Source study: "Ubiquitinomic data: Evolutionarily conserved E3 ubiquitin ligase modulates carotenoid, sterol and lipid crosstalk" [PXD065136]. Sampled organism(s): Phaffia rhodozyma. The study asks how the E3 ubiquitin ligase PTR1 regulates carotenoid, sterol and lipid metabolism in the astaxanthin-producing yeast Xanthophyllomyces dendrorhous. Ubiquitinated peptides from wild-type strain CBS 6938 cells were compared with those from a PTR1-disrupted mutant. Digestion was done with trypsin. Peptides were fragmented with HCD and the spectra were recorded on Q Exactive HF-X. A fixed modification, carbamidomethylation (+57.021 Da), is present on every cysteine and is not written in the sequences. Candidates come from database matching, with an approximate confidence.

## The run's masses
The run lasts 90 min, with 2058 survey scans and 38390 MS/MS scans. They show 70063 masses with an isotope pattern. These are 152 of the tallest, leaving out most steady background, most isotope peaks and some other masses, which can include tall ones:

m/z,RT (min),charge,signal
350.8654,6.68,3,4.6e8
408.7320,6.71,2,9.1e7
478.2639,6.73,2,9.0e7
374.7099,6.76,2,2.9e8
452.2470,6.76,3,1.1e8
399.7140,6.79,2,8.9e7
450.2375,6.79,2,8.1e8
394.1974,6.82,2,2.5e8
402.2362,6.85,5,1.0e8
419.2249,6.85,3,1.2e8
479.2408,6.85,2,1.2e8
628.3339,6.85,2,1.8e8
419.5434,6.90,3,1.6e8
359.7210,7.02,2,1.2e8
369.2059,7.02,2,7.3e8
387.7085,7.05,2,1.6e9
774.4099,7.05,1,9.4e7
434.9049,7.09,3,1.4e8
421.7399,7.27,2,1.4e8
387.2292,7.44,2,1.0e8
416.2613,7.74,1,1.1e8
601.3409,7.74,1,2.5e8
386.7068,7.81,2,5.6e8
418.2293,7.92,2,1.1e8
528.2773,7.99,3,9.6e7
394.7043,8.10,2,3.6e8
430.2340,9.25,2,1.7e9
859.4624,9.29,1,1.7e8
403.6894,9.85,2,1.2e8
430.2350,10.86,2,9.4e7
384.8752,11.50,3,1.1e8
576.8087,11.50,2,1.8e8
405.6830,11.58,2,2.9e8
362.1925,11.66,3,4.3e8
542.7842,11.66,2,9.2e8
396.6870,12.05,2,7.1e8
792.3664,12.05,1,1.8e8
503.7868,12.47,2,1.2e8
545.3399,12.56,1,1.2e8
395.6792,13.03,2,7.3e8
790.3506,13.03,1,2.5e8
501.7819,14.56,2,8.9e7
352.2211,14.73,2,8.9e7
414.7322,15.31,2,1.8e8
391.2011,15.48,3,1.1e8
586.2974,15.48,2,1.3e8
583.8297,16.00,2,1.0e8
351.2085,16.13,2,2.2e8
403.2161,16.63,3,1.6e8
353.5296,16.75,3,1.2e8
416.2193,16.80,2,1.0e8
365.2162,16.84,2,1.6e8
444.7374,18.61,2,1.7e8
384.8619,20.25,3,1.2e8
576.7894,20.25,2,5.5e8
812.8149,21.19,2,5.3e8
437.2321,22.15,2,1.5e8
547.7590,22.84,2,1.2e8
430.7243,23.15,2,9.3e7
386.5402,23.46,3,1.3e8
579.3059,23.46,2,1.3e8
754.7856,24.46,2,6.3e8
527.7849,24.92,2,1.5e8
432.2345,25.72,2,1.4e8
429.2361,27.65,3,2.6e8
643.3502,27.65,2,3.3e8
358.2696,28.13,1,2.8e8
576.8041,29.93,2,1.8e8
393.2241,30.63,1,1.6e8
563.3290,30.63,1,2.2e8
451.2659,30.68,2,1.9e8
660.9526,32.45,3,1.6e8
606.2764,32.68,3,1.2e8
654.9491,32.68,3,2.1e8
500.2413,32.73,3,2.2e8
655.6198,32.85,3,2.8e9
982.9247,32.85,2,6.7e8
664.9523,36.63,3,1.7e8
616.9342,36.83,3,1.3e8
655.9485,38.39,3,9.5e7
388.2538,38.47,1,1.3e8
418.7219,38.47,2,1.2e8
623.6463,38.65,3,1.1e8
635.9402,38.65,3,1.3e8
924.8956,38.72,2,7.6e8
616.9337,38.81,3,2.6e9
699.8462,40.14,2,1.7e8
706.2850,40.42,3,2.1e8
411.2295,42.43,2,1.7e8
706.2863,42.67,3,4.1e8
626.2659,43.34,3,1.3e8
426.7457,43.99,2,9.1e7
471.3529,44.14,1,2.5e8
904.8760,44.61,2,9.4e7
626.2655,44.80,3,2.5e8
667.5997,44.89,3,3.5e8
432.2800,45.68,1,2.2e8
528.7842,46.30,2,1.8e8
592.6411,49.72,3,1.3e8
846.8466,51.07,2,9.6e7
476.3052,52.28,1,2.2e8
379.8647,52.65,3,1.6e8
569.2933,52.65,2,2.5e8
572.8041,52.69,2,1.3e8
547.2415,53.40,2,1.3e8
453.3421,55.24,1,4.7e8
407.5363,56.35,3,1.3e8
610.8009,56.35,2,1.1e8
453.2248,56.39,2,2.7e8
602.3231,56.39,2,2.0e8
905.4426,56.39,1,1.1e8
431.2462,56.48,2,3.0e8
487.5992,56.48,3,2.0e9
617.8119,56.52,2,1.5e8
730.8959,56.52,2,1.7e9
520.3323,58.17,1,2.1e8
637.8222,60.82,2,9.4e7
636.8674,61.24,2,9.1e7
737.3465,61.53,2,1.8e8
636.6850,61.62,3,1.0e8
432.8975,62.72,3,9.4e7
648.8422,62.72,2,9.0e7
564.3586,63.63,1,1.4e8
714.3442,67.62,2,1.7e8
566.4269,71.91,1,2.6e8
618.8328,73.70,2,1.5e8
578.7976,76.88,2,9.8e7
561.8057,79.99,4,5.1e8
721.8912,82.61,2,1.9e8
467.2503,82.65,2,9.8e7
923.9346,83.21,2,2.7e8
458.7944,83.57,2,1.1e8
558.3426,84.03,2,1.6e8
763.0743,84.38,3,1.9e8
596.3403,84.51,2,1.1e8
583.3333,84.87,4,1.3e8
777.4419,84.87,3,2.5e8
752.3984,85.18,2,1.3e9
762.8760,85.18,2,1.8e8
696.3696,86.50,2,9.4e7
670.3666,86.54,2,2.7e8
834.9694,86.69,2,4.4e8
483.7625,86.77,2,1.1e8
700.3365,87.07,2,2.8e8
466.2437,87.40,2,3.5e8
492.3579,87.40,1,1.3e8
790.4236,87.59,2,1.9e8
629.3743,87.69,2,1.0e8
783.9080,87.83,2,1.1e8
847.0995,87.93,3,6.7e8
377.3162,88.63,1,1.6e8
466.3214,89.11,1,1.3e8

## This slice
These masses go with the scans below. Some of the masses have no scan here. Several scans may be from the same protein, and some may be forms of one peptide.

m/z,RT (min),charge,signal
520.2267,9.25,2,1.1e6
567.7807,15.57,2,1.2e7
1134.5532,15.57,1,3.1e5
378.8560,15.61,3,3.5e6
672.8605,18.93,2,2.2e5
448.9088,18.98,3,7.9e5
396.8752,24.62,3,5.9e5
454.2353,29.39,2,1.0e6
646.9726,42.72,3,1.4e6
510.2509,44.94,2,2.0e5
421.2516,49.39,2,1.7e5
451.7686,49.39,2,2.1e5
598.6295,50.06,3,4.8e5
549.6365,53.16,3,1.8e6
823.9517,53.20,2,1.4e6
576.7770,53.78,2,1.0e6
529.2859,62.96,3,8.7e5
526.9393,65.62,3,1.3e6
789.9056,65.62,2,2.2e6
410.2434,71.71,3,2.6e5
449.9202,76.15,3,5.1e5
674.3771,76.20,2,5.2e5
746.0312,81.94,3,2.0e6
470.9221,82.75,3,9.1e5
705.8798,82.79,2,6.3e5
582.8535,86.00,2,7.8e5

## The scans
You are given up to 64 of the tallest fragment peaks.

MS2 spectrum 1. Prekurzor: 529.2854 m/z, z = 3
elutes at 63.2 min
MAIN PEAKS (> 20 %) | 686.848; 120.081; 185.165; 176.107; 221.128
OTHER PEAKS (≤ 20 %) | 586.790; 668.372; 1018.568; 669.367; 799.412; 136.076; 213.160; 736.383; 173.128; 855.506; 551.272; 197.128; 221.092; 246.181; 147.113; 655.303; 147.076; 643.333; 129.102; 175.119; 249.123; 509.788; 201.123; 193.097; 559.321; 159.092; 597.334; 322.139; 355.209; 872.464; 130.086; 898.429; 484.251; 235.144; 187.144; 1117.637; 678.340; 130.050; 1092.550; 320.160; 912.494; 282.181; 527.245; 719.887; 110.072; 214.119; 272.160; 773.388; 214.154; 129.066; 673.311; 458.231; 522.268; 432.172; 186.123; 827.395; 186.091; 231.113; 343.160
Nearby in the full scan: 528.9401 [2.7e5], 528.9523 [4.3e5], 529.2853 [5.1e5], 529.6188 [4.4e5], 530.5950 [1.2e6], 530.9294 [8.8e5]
What each peak is: 120.08 = imm. F, 129.10 = y1-H2O+, 130.09 = y1-NH3+, 136.08 = imm. Y, 147.11 = y1+, 221.13 = a2+, 231.11 = b2-H2O+, 246.18 = y2+, 249.12 = b2+, 320.16 = int. GYV, 322.14 = int. TGY, 509.79 = y9++, 559.32 = y10++, 669.37 = y12++, 719.89 = y13++, 855.51 = y8+, 1018.57 = y9+, 1117.64 = y10+
Suggested sequence: FTGYVYGGRPLEVK
Confidence: 99%

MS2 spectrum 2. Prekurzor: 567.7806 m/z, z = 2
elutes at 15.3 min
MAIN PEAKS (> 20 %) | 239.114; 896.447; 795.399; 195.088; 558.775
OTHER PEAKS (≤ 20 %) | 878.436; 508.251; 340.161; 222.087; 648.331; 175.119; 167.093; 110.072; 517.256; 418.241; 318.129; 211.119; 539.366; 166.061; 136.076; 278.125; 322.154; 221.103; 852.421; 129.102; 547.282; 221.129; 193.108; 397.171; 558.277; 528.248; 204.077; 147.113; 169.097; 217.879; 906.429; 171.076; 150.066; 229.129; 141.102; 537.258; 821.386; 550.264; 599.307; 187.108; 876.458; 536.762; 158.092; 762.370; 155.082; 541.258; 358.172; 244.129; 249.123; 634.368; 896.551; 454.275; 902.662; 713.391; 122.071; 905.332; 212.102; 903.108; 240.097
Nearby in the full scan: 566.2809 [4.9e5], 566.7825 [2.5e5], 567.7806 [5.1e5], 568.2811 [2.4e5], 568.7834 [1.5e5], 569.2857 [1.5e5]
What each peak is: 110.07 = imm. H, 158.09 = y1-NH3+, 175.12 = y1+, 211.12 = a2+, 221.10 = b2-H2O+, 221.13 = int. TF-CO, 229.13 = y2-NH3+, 239.11 = b2+, 244.13 = int. TAA, 249.12 = int. TF, 322.15 = b3-H2O+, 340.16 = b3+, 418.24 = y4+, 508.25 = y9-H2O++, 517.26 = y9++, 547.28 = y5+, 558.78 = p-H2O++, 648.33 = y6+, 795.40 = y7+, 878.44 = y8-H2O+, 896.45 = y8+
Suggested sequence: THTFTETAAR
Confidence: 99%

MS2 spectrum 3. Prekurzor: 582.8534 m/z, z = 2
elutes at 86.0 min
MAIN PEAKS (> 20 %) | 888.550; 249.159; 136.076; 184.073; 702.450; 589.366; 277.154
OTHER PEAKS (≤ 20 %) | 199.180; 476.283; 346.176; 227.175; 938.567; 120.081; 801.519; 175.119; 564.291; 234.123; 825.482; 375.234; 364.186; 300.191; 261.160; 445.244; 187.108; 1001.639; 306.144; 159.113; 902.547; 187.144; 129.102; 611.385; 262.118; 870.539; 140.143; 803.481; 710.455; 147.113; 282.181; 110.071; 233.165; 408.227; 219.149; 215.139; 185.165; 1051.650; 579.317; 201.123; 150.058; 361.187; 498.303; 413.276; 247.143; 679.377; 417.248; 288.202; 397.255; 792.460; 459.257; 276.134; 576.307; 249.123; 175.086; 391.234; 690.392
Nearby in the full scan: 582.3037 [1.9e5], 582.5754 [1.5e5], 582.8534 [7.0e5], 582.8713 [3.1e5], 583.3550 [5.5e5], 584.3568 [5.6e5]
What each peak is: 136.08 = imm. Y, 159.11 = int. SV-CO, 175.12 = y1+, 187.11 = int. SV, 187.14 = int. LT-CO, 199.18 = int. LL-CO, 201.12 = int. IS, 215.14 = int. LT, 227.18 = int. LL, 249.16 = a2+, 277.15 = b2+, 282.18 = int. ISV-H2O, 288.20 = y2+, 300.19 = int. ISV, 346.18 = b3-H2O+, 364.19 = b3+, 375.23 = y3+, 413.28 = int. ISVL, 445.24 = b4-H2O+, 459.26 = y4-NH3+, 476.28 = y4+, 589.37 = y5+, 702.45 = y6+, 801.52 = y7+, 870.54 = y8-H2O+, 888.55 = y8+, 1001.64 = y9+
Suggested sequence: YISVLLTSLR
Confidence: 99%

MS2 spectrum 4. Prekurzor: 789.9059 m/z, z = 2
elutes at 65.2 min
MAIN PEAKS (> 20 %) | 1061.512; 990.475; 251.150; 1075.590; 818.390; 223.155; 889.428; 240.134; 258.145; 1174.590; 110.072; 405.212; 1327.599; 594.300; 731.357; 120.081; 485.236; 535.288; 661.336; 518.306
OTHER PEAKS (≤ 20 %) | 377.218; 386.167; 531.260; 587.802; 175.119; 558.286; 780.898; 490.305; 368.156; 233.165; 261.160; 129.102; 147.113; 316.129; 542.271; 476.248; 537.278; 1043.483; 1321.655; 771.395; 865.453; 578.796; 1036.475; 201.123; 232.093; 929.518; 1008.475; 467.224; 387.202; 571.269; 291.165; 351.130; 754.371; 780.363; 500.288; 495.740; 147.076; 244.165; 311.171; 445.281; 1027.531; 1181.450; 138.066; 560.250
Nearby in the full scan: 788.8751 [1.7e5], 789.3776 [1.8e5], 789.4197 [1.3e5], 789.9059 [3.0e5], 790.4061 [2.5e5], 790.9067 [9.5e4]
What each peak is: 110.07 = imm. H, 120.08 = imm. F, 175.12 = y1+, 201.12 = int. SL, 233.17 = int. LF-CO, 240.13 = b3-H2O+, 258.15 = b3+, 261.16 = int. LF, 377.22 = a4+, 387.20 = b4-H2O+, 405.21 = b4+, 445.28 = int. LFLA, 495.74 = y9++, 500.29 = b5-H2O+, 531.26 = y10++, 537.28 = y4+, 578.80 = y11-H2O++, 587.80 = y11++, 594.30 = y5+, 661.34 = y12++, 731.36 = y6+, 780.90 = p-H2O++, 818.39 = y7+, 889.43 = y8+, 990.48 = y9+, 1061.51 = y10+, 1174.59 = y11+, 1321.66 = y12+
Suggested sequence: GSLFLATASHGSFQR
Confidence: 99%

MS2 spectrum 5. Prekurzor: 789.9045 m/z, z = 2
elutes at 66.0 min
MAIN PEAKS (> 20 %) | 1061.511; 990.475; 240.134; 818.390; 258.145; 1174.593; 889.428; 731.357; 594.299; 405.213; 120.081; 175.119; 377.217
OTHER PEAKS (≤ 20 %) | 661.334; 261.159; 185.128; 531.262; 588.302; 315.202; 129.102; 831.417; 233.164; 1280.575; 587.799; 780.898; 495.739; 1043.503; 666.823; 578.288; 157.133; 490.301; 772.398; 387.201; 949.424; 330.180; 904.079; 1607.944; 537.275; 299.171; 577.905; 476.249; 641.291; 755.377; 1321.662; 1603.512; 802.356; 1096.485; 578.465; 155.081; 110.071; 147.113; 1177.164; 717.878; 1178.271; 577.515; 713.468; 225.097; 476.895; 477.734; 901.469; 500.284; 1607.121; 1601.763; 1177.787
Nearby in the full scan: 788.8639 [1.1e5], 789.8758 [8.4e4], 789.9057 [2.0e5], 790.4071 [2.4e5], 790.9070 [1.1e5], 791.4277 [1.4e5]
The same precursor as scan 4. Shared peaks include scan 4's y9+, y9++, y10+, y10++, y11+, y11++, y12+ and y12++.
What each peak is: 110.07 = imm. H, 120.08 = imm. F, 157.13 = int. LA-CO, 175.12 = y1+, 185.13 = int. LA, 225.10 = int. SH, 233.16 = int. LF-CO, 240.13 = b3-H2O+, 258.15 = b3+, 261.16 = int. LF, 377.22 = a4+, 387.20 = b4-H2O+, 405.21 = b4+, 495.74 = y9++, 500.28 = b5-H2O+, 531.26 = y10++, 537.28 = y4+, 587.80 = y11++, 588.30 = y11++ M+1, 594.30 = y5+, 661.33 = y12++, 717.88 = y13++, 731.36 = y6+, 780.90 = p-H2O++, 818.39 = y7+, 889.43 = y8+, 990.48 = y9+, 1043.50 = y10-H2O+, 1061.51 = y10+, 1174.59 = y11+, 1321.66 = y12+
Suggested sequence: GSLFLATASHGSFQR
Confidence: 99%

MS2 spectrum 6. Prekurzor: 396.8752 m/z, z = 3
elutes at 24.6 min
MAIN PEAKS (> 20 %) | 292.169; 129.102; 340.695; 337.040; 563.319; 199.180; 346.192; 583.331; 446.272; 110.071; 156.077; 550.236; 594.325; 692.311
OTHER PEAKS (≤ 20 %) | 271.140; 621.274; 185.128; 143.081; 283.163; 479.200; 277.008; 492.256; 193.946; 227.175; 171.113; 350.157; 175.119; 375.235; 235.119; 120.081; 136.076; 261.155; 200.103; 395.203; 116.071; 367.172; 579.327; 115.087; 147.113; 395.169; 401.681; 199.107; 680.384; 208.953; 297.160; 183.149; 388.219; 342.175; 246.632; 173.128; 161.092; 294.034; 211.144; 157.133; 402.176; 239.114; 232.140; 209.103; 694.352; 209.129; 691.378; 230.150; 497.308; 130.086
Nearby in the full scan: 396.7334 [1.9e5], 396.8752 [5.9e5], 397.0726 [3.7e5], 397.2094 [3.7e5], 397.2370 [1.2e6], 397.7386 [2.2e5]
What each peak is: 110.07 = imm. H, 156.08 = y1+, 199.18 = a2+, 227.18 = b2+, 350.16 = y3+, 401.68 = y8-H2O++, 402.18 = y8-NH3++, 479.20 = y4+, 497.31 = b5+, 550.24 = y5+, 621.27 = y6+, 692.31 = y7+
Suggested sequence: ILAAQAAAEGHH
Confidence: 99%

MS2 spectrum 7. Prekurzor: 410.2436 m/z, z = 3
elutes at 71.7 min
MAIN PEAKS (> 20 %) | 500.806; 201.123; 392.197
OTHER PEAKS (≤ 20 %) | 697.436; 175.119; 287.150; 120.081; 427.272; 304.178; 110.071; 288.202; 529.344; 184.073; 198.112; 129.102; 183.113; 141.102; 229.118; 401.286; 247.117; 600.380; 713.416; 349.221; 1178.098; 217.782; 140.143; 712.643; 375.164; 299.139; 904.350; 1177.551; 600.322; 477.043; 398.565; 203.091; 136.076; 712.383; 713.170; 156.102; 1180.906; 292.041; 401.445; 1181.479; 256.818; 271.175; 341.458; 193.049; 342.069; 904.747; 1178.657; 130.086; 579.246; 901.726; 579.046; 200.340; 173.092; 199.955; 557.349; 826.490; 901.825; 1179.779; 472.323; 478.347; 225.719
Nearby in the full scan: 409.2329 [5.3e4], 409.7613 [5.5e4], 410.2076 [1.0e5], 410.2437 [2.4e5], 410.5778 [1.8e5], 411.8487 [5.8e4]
What each peak is: 120.08 = imm. F, 175.12 = y1+, 201.12 = a2+, 229.12 = b2+, 271.18 = y2-NH3+, 288.20 = y2+, 304.18 = int. FR, 349.22 = y7++, 401.29 = y3+, 427.27 = y8++, 472.32 = y4+, 500.81 = y9++, 529.34 = y5+, 557.35 = y10++, 600.38 = y6+, 697.44 = y7+
Suggested sequence: DLFRPAGAIIR
Confidence: 99%

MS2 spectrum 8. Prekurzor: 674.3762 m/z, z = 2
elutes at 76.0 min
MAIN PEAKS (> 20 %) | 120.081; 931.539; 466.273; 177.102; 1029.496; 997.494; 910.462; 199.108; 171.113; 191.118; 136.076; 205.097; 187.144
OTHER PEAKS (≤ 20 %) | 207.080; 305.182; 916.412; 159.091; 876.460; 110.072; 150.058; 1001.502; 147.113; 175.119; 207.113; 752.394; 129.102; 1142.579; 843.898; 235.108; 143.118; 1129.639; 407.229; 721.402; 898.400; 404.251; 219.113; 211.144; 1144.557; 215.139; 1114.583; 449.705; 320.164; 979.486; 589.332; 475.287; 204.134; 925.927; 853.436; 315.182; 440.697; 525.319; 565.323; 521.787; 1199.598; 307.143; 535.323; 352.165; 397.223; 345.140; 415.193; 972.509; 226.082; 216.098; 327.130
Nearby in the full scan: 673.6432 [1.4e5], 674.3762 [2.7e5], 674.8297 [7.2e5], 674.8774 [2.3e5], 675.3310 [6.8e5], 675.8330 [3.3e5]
What each peak is: 120.08 = imm. F, 129.10 = y1-H2O+, 136.08 = imm. Y, 147.11 = y1+, 159.09 = imm. W, 191.12 = a2+, 219.11 = b2+, 397.22 = int. PIW, 407.23 = y3+, 466.27 = y7++, 525.32 = int. PIWK, 535.32 = y4+, 565.32 = y9++, 721.40 = y5+, 931.54 = y7+, 1129.64 = y9+
Suggested sequence: AFPTPIWKPYK
Confidence: 99%

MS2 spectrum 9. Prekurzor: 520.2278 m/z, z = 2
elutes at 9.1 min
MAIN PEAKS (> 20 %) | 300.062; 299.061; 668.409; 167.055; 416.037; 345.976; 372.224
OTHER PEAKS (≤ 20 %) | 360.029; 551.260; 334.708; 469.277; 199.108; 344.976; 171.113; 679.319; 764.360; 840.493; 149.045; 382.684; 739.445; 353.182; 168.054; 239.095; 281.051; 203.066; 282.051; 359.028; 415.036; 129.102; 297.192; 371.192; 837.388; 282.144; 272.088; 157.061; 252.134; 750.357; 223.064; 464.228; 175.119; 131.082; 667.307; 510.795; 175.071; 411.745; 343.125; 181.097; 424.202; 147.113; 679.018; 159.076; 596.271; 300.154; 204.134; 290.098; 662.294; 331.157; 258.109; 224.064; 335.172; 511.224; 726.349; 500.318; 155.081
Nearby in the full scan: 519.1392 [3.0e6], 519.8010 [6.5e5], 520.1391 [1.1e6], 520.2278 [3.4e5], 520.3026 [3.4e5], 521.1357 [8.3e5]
What each peak is: 175.07 = a2+, 175.12 = y1+, 203.07 = b2+, 272.09 = b3-H2O+, 290.10 = b3+, 331.16 = y6-H2O++, 343.13 = b4-H2O+, 464.23 = y4+, 511.22 = p-H2O++, 551.26 = y5+, 662.29 = y6-NH3+, 679.32 = y6+, 750.36 = y7+, 837.39 = y8+
Suggested sequence: SDSAQSASMR
Confidence: 90%
Likely also present: TPTAPAKPAGK, 2+, precursor 519.80. Ions: 147.11 = y1+, 199.11 = b2+, 204.13 = y2+, 300.15 = b3+, 371.19 = b4+, 372.22 = y4+, 500.32 = y5+, 668.41 = y7+, 739.45 = y8+, 840.49 = y9+

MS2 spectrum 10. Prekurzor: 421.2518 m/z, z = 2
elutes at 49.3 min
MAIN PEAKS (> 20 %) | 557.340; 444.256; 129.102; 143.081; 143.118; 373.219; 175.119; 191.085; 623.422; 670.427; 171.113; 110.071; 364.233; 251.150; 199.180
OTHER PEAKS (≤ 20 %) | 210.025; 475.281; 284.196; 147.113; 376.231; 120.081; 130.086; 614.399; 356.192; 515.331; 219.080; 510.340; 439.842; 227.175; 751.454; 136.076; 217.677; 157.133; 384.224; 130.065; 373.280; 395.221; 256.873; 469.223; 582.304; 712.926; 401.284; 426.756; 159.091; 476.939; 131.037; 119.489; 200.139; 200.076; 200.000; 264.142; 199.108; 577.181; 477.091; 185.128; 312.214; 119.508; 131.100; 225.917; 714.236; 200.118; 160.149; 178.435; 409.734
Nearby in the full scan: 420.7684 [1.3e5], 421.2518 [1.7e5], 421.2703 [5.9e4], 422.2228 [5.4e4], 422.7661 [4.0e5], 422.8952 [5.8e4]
What each peak is: 110.07 = imm. H, 129.10 = y1-H2O+, 130.09 = y1-NH3+, 147.11 = y1+, 191.09 = a2+, 219.08 = b2+, 312.21 = y5++, 373.28 = y3+, 469.22 = b4+, 510.34 = y4+, 582.30 = b5+, 623.42 = y5+
Suggested sequence: SMLHLLK
Confidence: 98%

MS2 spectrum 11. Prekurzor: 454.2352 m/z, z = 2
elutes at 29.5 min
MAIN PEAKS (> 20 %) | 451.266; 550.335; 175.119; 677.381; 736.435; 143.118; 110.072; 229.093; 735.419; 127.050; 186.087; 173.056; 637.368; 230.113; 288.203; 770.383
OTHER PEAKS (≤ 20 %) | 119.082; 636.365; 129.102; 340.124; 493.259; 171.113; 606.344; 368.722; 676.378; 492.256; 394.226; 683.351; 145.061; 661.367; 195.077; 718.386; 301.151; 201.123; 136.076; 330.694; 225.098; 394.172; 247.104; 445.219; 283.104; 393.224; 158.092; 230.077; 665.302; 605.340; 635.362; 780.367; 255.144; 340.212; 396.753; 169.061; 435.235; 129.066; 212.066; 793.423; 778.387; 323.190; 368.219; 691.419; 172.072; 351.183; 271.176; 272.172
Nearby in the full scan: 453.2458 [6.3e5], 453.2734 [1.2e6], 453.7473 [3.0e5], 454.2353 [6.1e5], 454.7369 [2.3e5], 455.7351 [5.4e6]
What each peak is: 136.08 = imm. Y, 145.06 = a2+, 158.09 = y1-NH3+, 173.06 = b2+, 175.12 = y1+, 212.07 = b3-H2O+, 230.08 = b3+, 271.18 = y2-NH3+, 288.20 = y2+, 340.12 = b4-H2O+, 451.27 = y3+, 550.34 = y4+, 661.37 = y5-NH3+, 718.39 = y6-NH3+, 735.42 = y6+
Suggested sequence: GDGQVYLR
Confidence: 99%

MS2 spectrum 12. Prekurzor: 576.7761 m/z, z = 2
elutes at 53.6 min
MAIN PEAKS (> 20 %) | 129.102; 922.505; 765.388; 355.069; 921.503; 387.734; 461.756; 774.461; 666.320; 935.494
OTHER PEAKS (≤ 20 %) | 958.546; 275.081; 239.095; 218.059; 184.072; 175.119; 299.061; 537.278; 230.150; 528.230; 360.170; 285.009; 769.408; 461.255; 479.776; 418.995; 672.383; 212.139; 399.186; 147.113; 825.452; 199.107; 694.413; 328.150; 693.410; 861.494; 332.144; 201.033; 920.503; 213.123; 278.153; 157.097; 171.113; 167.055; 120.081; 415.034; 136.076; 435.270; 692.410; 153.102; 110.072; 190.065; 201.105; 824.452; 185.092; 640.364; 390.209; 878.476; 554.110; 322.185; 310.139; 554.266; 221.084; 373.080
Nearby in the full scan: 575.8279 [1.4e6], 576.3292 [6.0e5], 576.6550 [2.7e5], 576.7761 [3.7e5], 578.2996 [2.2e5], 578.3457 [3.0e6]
What each peak is: 120.08 = imm. F, 175.12 = y1+, 190.07 = a2+, 218.06 = b2+, 275.08 = b3+, 390.21 = y3+, 537.28 = y4+, 666.32 = y5+, 765.39 = y6+, 878.48 = y7+, 935.49 = y8+
Suggested sequence: GCGIVEFTNR
Confidence: 99%

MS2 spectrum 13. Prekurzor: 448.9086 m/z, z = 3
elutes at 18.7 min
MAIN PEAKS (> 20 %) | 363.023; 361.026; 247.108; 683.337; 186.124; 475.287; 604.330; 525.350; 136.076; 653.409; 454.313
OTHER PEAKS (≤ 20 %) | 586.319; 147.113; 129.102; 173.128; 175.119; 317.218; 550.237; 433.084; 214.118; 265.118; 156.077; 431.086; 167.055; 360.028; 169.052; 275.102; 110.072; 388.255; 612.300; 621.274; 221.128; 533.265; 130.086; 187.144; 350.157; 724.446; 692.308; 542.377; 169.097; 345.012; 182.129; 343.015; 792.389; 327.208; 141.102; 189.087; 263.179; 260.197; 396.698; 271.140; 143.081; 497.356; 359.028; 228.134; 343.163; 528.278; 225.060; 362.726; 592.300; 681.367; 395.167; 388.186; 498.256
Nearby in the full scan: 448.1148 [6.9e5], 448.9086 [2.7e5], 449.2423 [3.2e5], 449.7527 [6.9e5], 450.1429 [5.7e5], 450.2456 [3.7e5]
Compared with scan 6, this peptide measures about 156.10 Da heavier. Shared peaks include that scan's y1+, y3+, y5+, y6+ and y7+. Shifted by that mass: that scan's b5+ to 653.41 (b6+ here).
What each peak is: 110.07 = imm. H, 156.08 = y1+, 263.18 = b5++, 327.21 = b6++, 350.16 = y3+, 362.73 = b7++, 454.31 = b4+, 497.36 = a5+, 525.35 = b5+, 550.24 = y5+, 586.32 = b12-H2O++, 621.27 = y6+, 653.41 = b6+, 692.31 = y7+, 724.45 = b7+
Suggested sequence: RILAAQAAAEGHH
Confidence: 99%

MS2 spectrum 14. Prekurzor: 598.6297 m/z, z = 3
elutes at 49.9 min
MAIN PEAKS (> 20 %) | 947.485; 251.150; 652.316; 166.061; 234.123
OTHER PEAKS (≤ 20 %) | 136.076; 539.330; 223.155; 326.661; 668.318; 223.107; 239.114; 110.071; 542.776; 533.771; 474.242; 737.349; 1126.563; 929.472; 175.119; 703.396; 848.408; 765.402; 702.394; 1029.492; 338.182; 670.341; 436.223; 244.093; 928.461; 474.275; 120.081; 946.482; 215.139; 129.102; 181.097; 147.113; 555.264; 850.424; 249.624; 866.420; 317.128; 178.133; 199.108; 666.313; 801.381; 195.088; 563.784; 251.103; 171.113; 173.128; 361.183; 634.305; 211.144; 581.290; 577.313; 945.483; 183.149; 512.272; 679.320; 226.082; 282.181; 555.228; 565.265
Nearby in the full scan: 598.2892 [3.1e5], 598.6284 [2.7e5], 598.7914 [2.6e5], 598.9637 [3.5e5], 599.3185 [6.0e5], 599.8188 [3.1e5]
What each peak is: 110.07 = imm. H, 136.08 = imm. Y, 175.12 = y1+, 181.10 = y3++, 239.11 = b2+, 249.62 = y4++, 317.13 = int. VGC, 326.66 = y6++, 338.18 = b3+, 361.18 = y3+, 555.23 = b5+, 555.26 = y5+, 563.78 = y10++, 634.31 = y6-H2O+, 652.32 = y6+, 668.32 = b6+, 765.40 = y7+, 801.38 = b15-H2O++, 848.41 = b8-H2O+, 866.42 = b8+, 928.46 = y8+, 1126.56 = y10+
Suggested sequence: THVGCIPTYLPGHGER
Confidence: 99%

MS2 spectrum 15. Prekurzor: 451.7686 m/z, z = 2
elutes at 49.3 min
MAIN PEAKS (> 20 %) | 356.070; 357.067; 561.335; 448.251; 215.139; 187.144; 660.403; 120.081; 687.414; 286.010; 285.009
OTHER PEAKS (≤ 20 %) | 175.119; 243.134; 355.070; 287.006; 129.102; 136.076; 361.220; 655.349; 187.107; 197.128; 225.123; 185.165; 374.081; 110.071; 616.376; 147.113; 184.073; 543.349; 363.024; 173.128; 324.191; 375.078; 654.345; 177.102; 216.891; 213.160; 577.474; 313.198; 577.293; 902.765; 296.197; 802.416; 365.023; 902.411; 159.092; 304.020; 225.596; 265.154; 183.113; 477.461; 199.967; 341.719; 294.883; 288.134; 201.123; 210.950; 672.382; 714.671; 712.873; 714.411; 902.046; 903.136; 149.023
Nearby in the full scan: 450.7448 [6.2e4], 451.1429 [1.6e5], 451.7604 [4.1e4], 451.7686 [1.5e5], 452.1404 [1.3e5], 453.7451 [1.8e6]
What each peak is: 175.12 = y1+, 215.14 = a2+, 225.12 = b2-H2O+, 243.13 = b2+, 324.19 = b3-H2O+, 361.22 = y3+, 448.25 = y4+, 561.34 = y5+, 660.40 = y6+
Suggested sequence: ELVLSSVR
Confidence: 90%

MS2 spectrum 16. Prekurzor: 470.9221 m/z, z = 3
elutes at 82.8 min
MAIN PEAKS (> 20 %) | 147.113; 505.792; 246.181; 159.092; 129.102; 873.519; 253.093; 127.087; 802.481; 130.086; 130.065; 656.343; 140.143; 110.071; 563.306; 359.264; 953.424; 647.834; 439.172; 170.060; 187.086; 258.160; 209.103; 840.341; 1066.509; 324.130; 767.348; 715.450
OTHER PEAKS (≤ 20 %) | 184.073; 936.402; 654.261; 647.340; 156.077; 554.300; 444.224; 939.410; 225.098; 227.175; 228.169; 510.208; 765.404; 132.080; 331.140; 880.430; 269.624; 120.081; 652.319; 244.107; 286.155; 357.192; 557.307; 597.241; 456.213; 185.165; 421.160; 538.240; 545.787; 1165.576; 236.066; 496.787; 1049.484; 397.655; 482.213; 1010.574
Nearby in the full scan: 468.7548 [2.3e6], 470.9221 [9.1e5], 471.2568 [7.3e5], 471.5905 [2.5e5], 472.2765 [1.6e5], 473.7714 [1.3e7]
What each peak is: 110.07 = imm. H, 129.10 = y1-H2O+, 130.09 = y1-NH3+, 147.11 = y1+, 159.09 = imm. W, 209.10 = int. HA, 225.10 = int. DH-CO, 227.18 = int. LL, 228.17 = y2-H2O+, 244.11 = int. GW, 246.18 = y2+, 253.09 = int. DH, 258.16 = a2+, 269.62 = b4++, 286.16 = b2+, 324.13 = int. DHA, 331.14 = int. SGW, 357.19 = int. GWL, 359.26 = y3+, 439.17 = int. WDH, 444.22 = int. SGWL, 496.79 = y9-H2O++, 505.79 = y9++, 510.21 = int. WDHA, 538.24 = b4+, 554.30 = y10-H2O++, 563.31 = y10++, 647.34 = y11-H2O++, 647.83 = y11-NH3++, 656.34 = y11++, 715.45 = y6+, 802.48 = y7+, 873.52 = y8+, 939.41 = b8+, 1010.57 = y9+, 1165.58 = b10+
Suggested sequence: VWDHASGWLLVK
Confidence: 99%

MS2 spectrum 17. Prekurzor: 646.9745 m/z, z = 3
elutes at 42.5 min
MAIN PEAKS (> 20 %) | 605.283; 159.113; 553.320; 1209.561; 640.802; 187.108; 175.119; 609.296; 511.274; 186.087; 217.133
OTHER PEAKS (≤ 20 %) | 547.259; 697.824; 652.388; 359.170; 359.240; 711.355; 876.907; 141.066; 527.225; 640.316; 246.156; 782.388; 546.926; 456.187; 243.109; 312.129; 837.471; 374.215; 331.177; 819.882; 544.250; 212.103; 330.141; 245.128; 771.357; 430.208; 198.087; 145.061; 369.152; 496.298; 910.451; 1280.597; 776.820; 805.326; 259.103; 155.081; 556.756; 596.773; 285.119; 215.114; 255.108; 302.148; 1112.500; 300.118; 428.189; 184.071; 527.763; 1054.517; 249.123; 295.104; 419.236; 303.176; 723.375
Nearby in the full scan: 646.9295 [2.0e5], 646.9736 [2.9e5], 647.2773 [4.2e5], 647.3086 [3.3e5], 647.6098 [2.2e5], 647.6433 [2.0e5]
What each peak is: 155.08 = int. GP, 159.11 = a2+, 175.12 = y1+, 186.09 = int. NA, 187.11 = b2+, 212.10 = int. GGP, 217.13 = int. PF-CO, 245.13 = int. PF, 300.12 = int. PSD, 302.15 = int. GPF, 303.18 = y2+, 359.17 = int. PFN, 374.22 = y3+, 430.21 = int. PFNA, 511.27 = y4+, 556.76 = y10++, 596.77 = y11-NH3++, 605.28 = y11++, 640.32 = y5+, 640.80 = y12++, 697.82 = y13++, 711.36 = y6+, 771.36 = y14++, 782.39 = y7+, 819.88 = y15++, 876.91 = y17++, 910.45 = y8+, 1112.50 = y10+, 1209.56 = y11+, 1280.60 = y12+
Suggested sequence: SVGGPFNAPSDQAAEHAQR
Confidence: 99%

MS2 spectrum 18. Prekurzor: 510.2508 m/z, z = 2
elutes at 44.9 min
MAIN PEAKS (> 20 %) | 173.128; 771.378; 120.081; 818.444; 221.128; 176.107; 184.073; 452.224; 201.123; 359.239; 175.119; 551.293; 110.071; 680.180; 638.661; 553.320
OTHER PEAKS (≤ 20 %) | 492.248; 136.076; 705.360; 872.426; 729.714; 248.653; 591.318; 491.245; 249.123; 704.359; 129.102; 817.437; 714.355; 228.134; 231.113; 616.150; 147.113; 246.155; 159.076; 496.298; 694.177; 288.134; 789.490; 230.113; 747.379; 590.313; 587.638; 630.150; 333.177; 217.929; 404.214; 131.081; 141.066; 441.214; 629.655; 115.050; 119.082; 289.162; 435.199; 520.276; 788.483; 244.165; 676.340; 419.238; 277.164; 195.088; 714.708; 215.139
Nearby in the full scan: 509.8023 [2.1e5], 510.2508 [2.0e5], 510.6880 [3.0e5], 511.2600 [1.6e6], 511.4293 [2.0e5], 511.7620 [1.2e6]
Compared with scan 1, the neutral mass is about 566.35 Da lighter. The peaks in common include scan 1's b2+. Moved by the same mass: that scan's y8+ to 289.16 (y3+ here), y9+ to 452.22 (y4+ here), y10+ to 551.29 (y5+ here).
What each peak is: 120.08 = imm. F, 136.08 = imm. Y, 175.12 = y1+, 221.13 = a2+, 231.11 = b2-H2O+, 249.12 = b2+, 288.13 = b3-H2O+, 289.16 = y3+, 435.20 = y4-NH3+, 452.22 = y4+, 551.29 = y5+, 714.36 = y6+, 771.38 = y7+, 872.43 = y8+
Suggested sequence: FTGYVYGGR
Confidence: 99%

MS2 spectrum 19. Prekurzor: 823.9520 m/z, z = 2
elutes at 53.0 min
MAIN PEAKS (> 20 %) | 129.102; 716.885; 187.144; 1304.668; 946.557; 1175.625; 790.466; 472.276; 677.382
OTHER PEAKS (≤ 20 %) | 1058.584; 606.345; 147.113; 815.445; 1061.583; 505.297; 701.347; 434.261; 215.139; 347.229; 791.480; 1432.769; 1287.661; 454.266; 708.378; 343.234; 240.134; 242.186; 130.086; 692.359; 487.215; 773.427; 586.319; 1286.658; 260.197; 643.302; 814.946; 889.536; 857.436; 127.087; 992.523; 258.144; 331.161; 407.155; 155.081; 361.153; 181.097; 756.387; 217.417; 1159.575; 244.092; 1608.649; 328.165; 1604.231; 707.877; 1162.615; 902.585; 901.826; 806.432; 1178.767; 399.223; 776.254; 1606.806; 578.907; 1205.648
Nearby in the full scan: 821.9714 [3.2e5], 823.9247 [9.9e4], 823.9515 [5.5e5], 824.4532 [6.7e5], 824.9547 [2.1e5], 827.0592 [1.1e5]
What each peak is: 129.10 = y1-H2O+, 130.09 = y1-NH3+, 147.11 = y1+, 187.14 = a2+, 215.14 = b2+, 240.13 = int. KE-H2O, 242.19 = y2-H2O+, 244.09 = int. EN, 258.14 = int. KE, 260.20 = y2+, 331.16 = int. ATAS, 343.23 = b3+, 347.23 = y3+, 434.26 = y4+, 454.27 = b4-H2O+, 472.28 = b4+, 487.22 = int. KEND, 505.30 = y5+, 586.32 = b5+, 606.35 = y6+, 677.38 = y7+, 701.35 = b6+, 707.88 = y14-H2O++, 708.38 = y14-NH3++, 716.89 = y14++, 773.43 = y15++, 790.47 = y8+, 814.95 = p-H2O++, 815.45 = p-NH3++, 857.44 = b8+, 889.54 = y9+, 946.56 = y10+, 1061.58 = y11+, 1175.63 = y12+, 1286.66 = y13-H2O+, 1287.66 = y13-H2O+ M+1, 1304.67 = y13+, 1432.77 = y14+
Suggested sequence: TLKENDGVIATASSLK
Confidence: 99%

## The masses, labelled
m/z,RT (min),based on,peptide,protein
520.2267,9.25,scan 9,SDSAQSASMR,"3'(2'),5'-bisphosphate nucleotidase (A0A0F7SYF3)"
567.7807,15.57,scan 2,THTFTETAAR,Rna-binding domain-containing protein (A0A0F7SK99)
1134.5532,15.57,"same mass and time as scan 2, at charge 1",THTFTETAAR,Rna-binding domain-containing protein (A0A0F7SK99)
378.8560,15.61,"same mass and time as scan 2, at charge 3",THTFTETAAR,Rna-binding domain-containing protein (A0A0F7SK99)
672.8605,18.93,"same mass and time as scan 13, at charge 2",RILAAQAAAEGHH,"ATPase, F0 complex, subunit J (A0A0F7SMS7)"
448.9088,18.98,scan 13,RILAAQAAAEGHH,"ATPase, F0 complex, subunit J (A0A0F7SMS7)"
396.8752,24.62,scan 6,ILAAQAAAEGHH,"ATPase, F0 complex, subunit J (A0A0F7SMS7)"
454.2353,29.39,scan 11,GDGQVYLR,"3'(2'),5'-bisphosphate nucleotidase (A0A0F7SYF3)"
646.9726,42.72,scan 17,SVGGPFNAPSDQAAEHAQR,Rna-binding domain-containing protein (A0A0F7SK99)
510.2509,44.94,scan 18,FTGYVYGGR,Rna-binding domain-containing protein (A0A0F7SK99)
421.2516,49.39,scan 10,SMLHLLK,GPN-loop GTPase 2 (A0A0F7SSD9)
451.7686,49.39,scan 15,ELVLSSVR,"3'(2'),5'-bisphosphate nucleotidase (A0A0F7SYF3)"
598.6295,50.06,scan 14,THVGCIPTYLPGHGER,protoporphyrinogen oxidase (A0A0F7SST8)
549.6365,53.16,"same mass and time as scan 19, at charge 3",TLKENDGVIATASSLK,"3'(2'),5'-bisphosphate nucleotidase (A0A0F7SYF3)"
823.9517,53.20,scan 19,TLKENDGVIATASSLK,"3'(2'),5'-bisphosphate nucleotidase (A0A0F7SYF3)"
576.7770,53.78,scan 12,GCGIVEFTNR,Rna-binding domain-containing protein (A0A0F7SK99)
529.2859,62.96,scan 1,FTGYVYGGRPLEVK,Rna-binding domain-containing protein (A0A0F7SK99)
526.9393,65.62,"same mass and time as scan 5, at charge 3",GSLFLATASHGSFQR,"3'(2'),5'-bisphosphate nucleotidase (A0A0F7SYF3)"
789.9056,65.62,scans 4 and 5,GSLFLATASHGSFQR,"3'(2'),5'-bisphosphate nucleotidase (A0A0F7SYF3)"
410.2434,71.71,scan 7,DLFRPAGAIIR,Rna-binding domain-containing protein (A0A0F7SK99)
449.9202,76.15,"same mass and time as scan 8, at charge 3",AFPTPIWKPYK,"ATPase, F0 complex, subunit J (A0A0F7SMS7)"
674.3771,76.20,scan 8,AFPTPIWKPYK,"ATPase, F0 complex, subunit J (A0A0F7SMS7)"
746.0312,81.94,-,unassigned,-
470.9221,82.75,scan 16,VWDHASGWLLVK,"3'(2'),5'-bisphosphate nucleotidase (A0A0F7SYF3)"
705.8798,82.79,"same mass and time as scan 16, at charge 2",VWDHASGWLLVK,"3'(2'),5'-bisphosphate nucleotidase (A0A0F7SYF3)"
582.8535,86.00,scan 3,YISVLLTSLR,GPN-loop GTPase 2 (A0A0F7SSD9)

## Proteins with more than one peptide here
- Scans 1, 2, 7, 12, 17 and 18: 6 peptides of Rna-binding domain-containing protein (A0A0F7SK99, Phaffia rhodozyma). These scans cover residues 101-119, 166-175, 252-262, 473-486 and 492-501 of its 506 residues.
- Scans 3 and 10: 2 peptides of GPN-loop GTPase 2 (A0A0F7SSD9, Phaffia rhodozyma). These scans cover residues 148-157 and 240-246 of its 349 residues.
- Scans 4, 5, 9, 11, 15, 16 and 19: 6 peptides of 3'(2'),5'-bisphosphate nucleotidase (A0A0F7SYF3, Phaffia rhodozyma). These scans cover residues 133-142, 241-255, 333-340, 355-366 and 387-410 of its 468 residues.
- Scans 6, 8 and 13: 3 peptides of ATPase, F0 complex, subunit J (A0A0F7SMS7, Phaffia rhodozyma). These scans cover residues 17-27 and 64-76 of its 76 residues.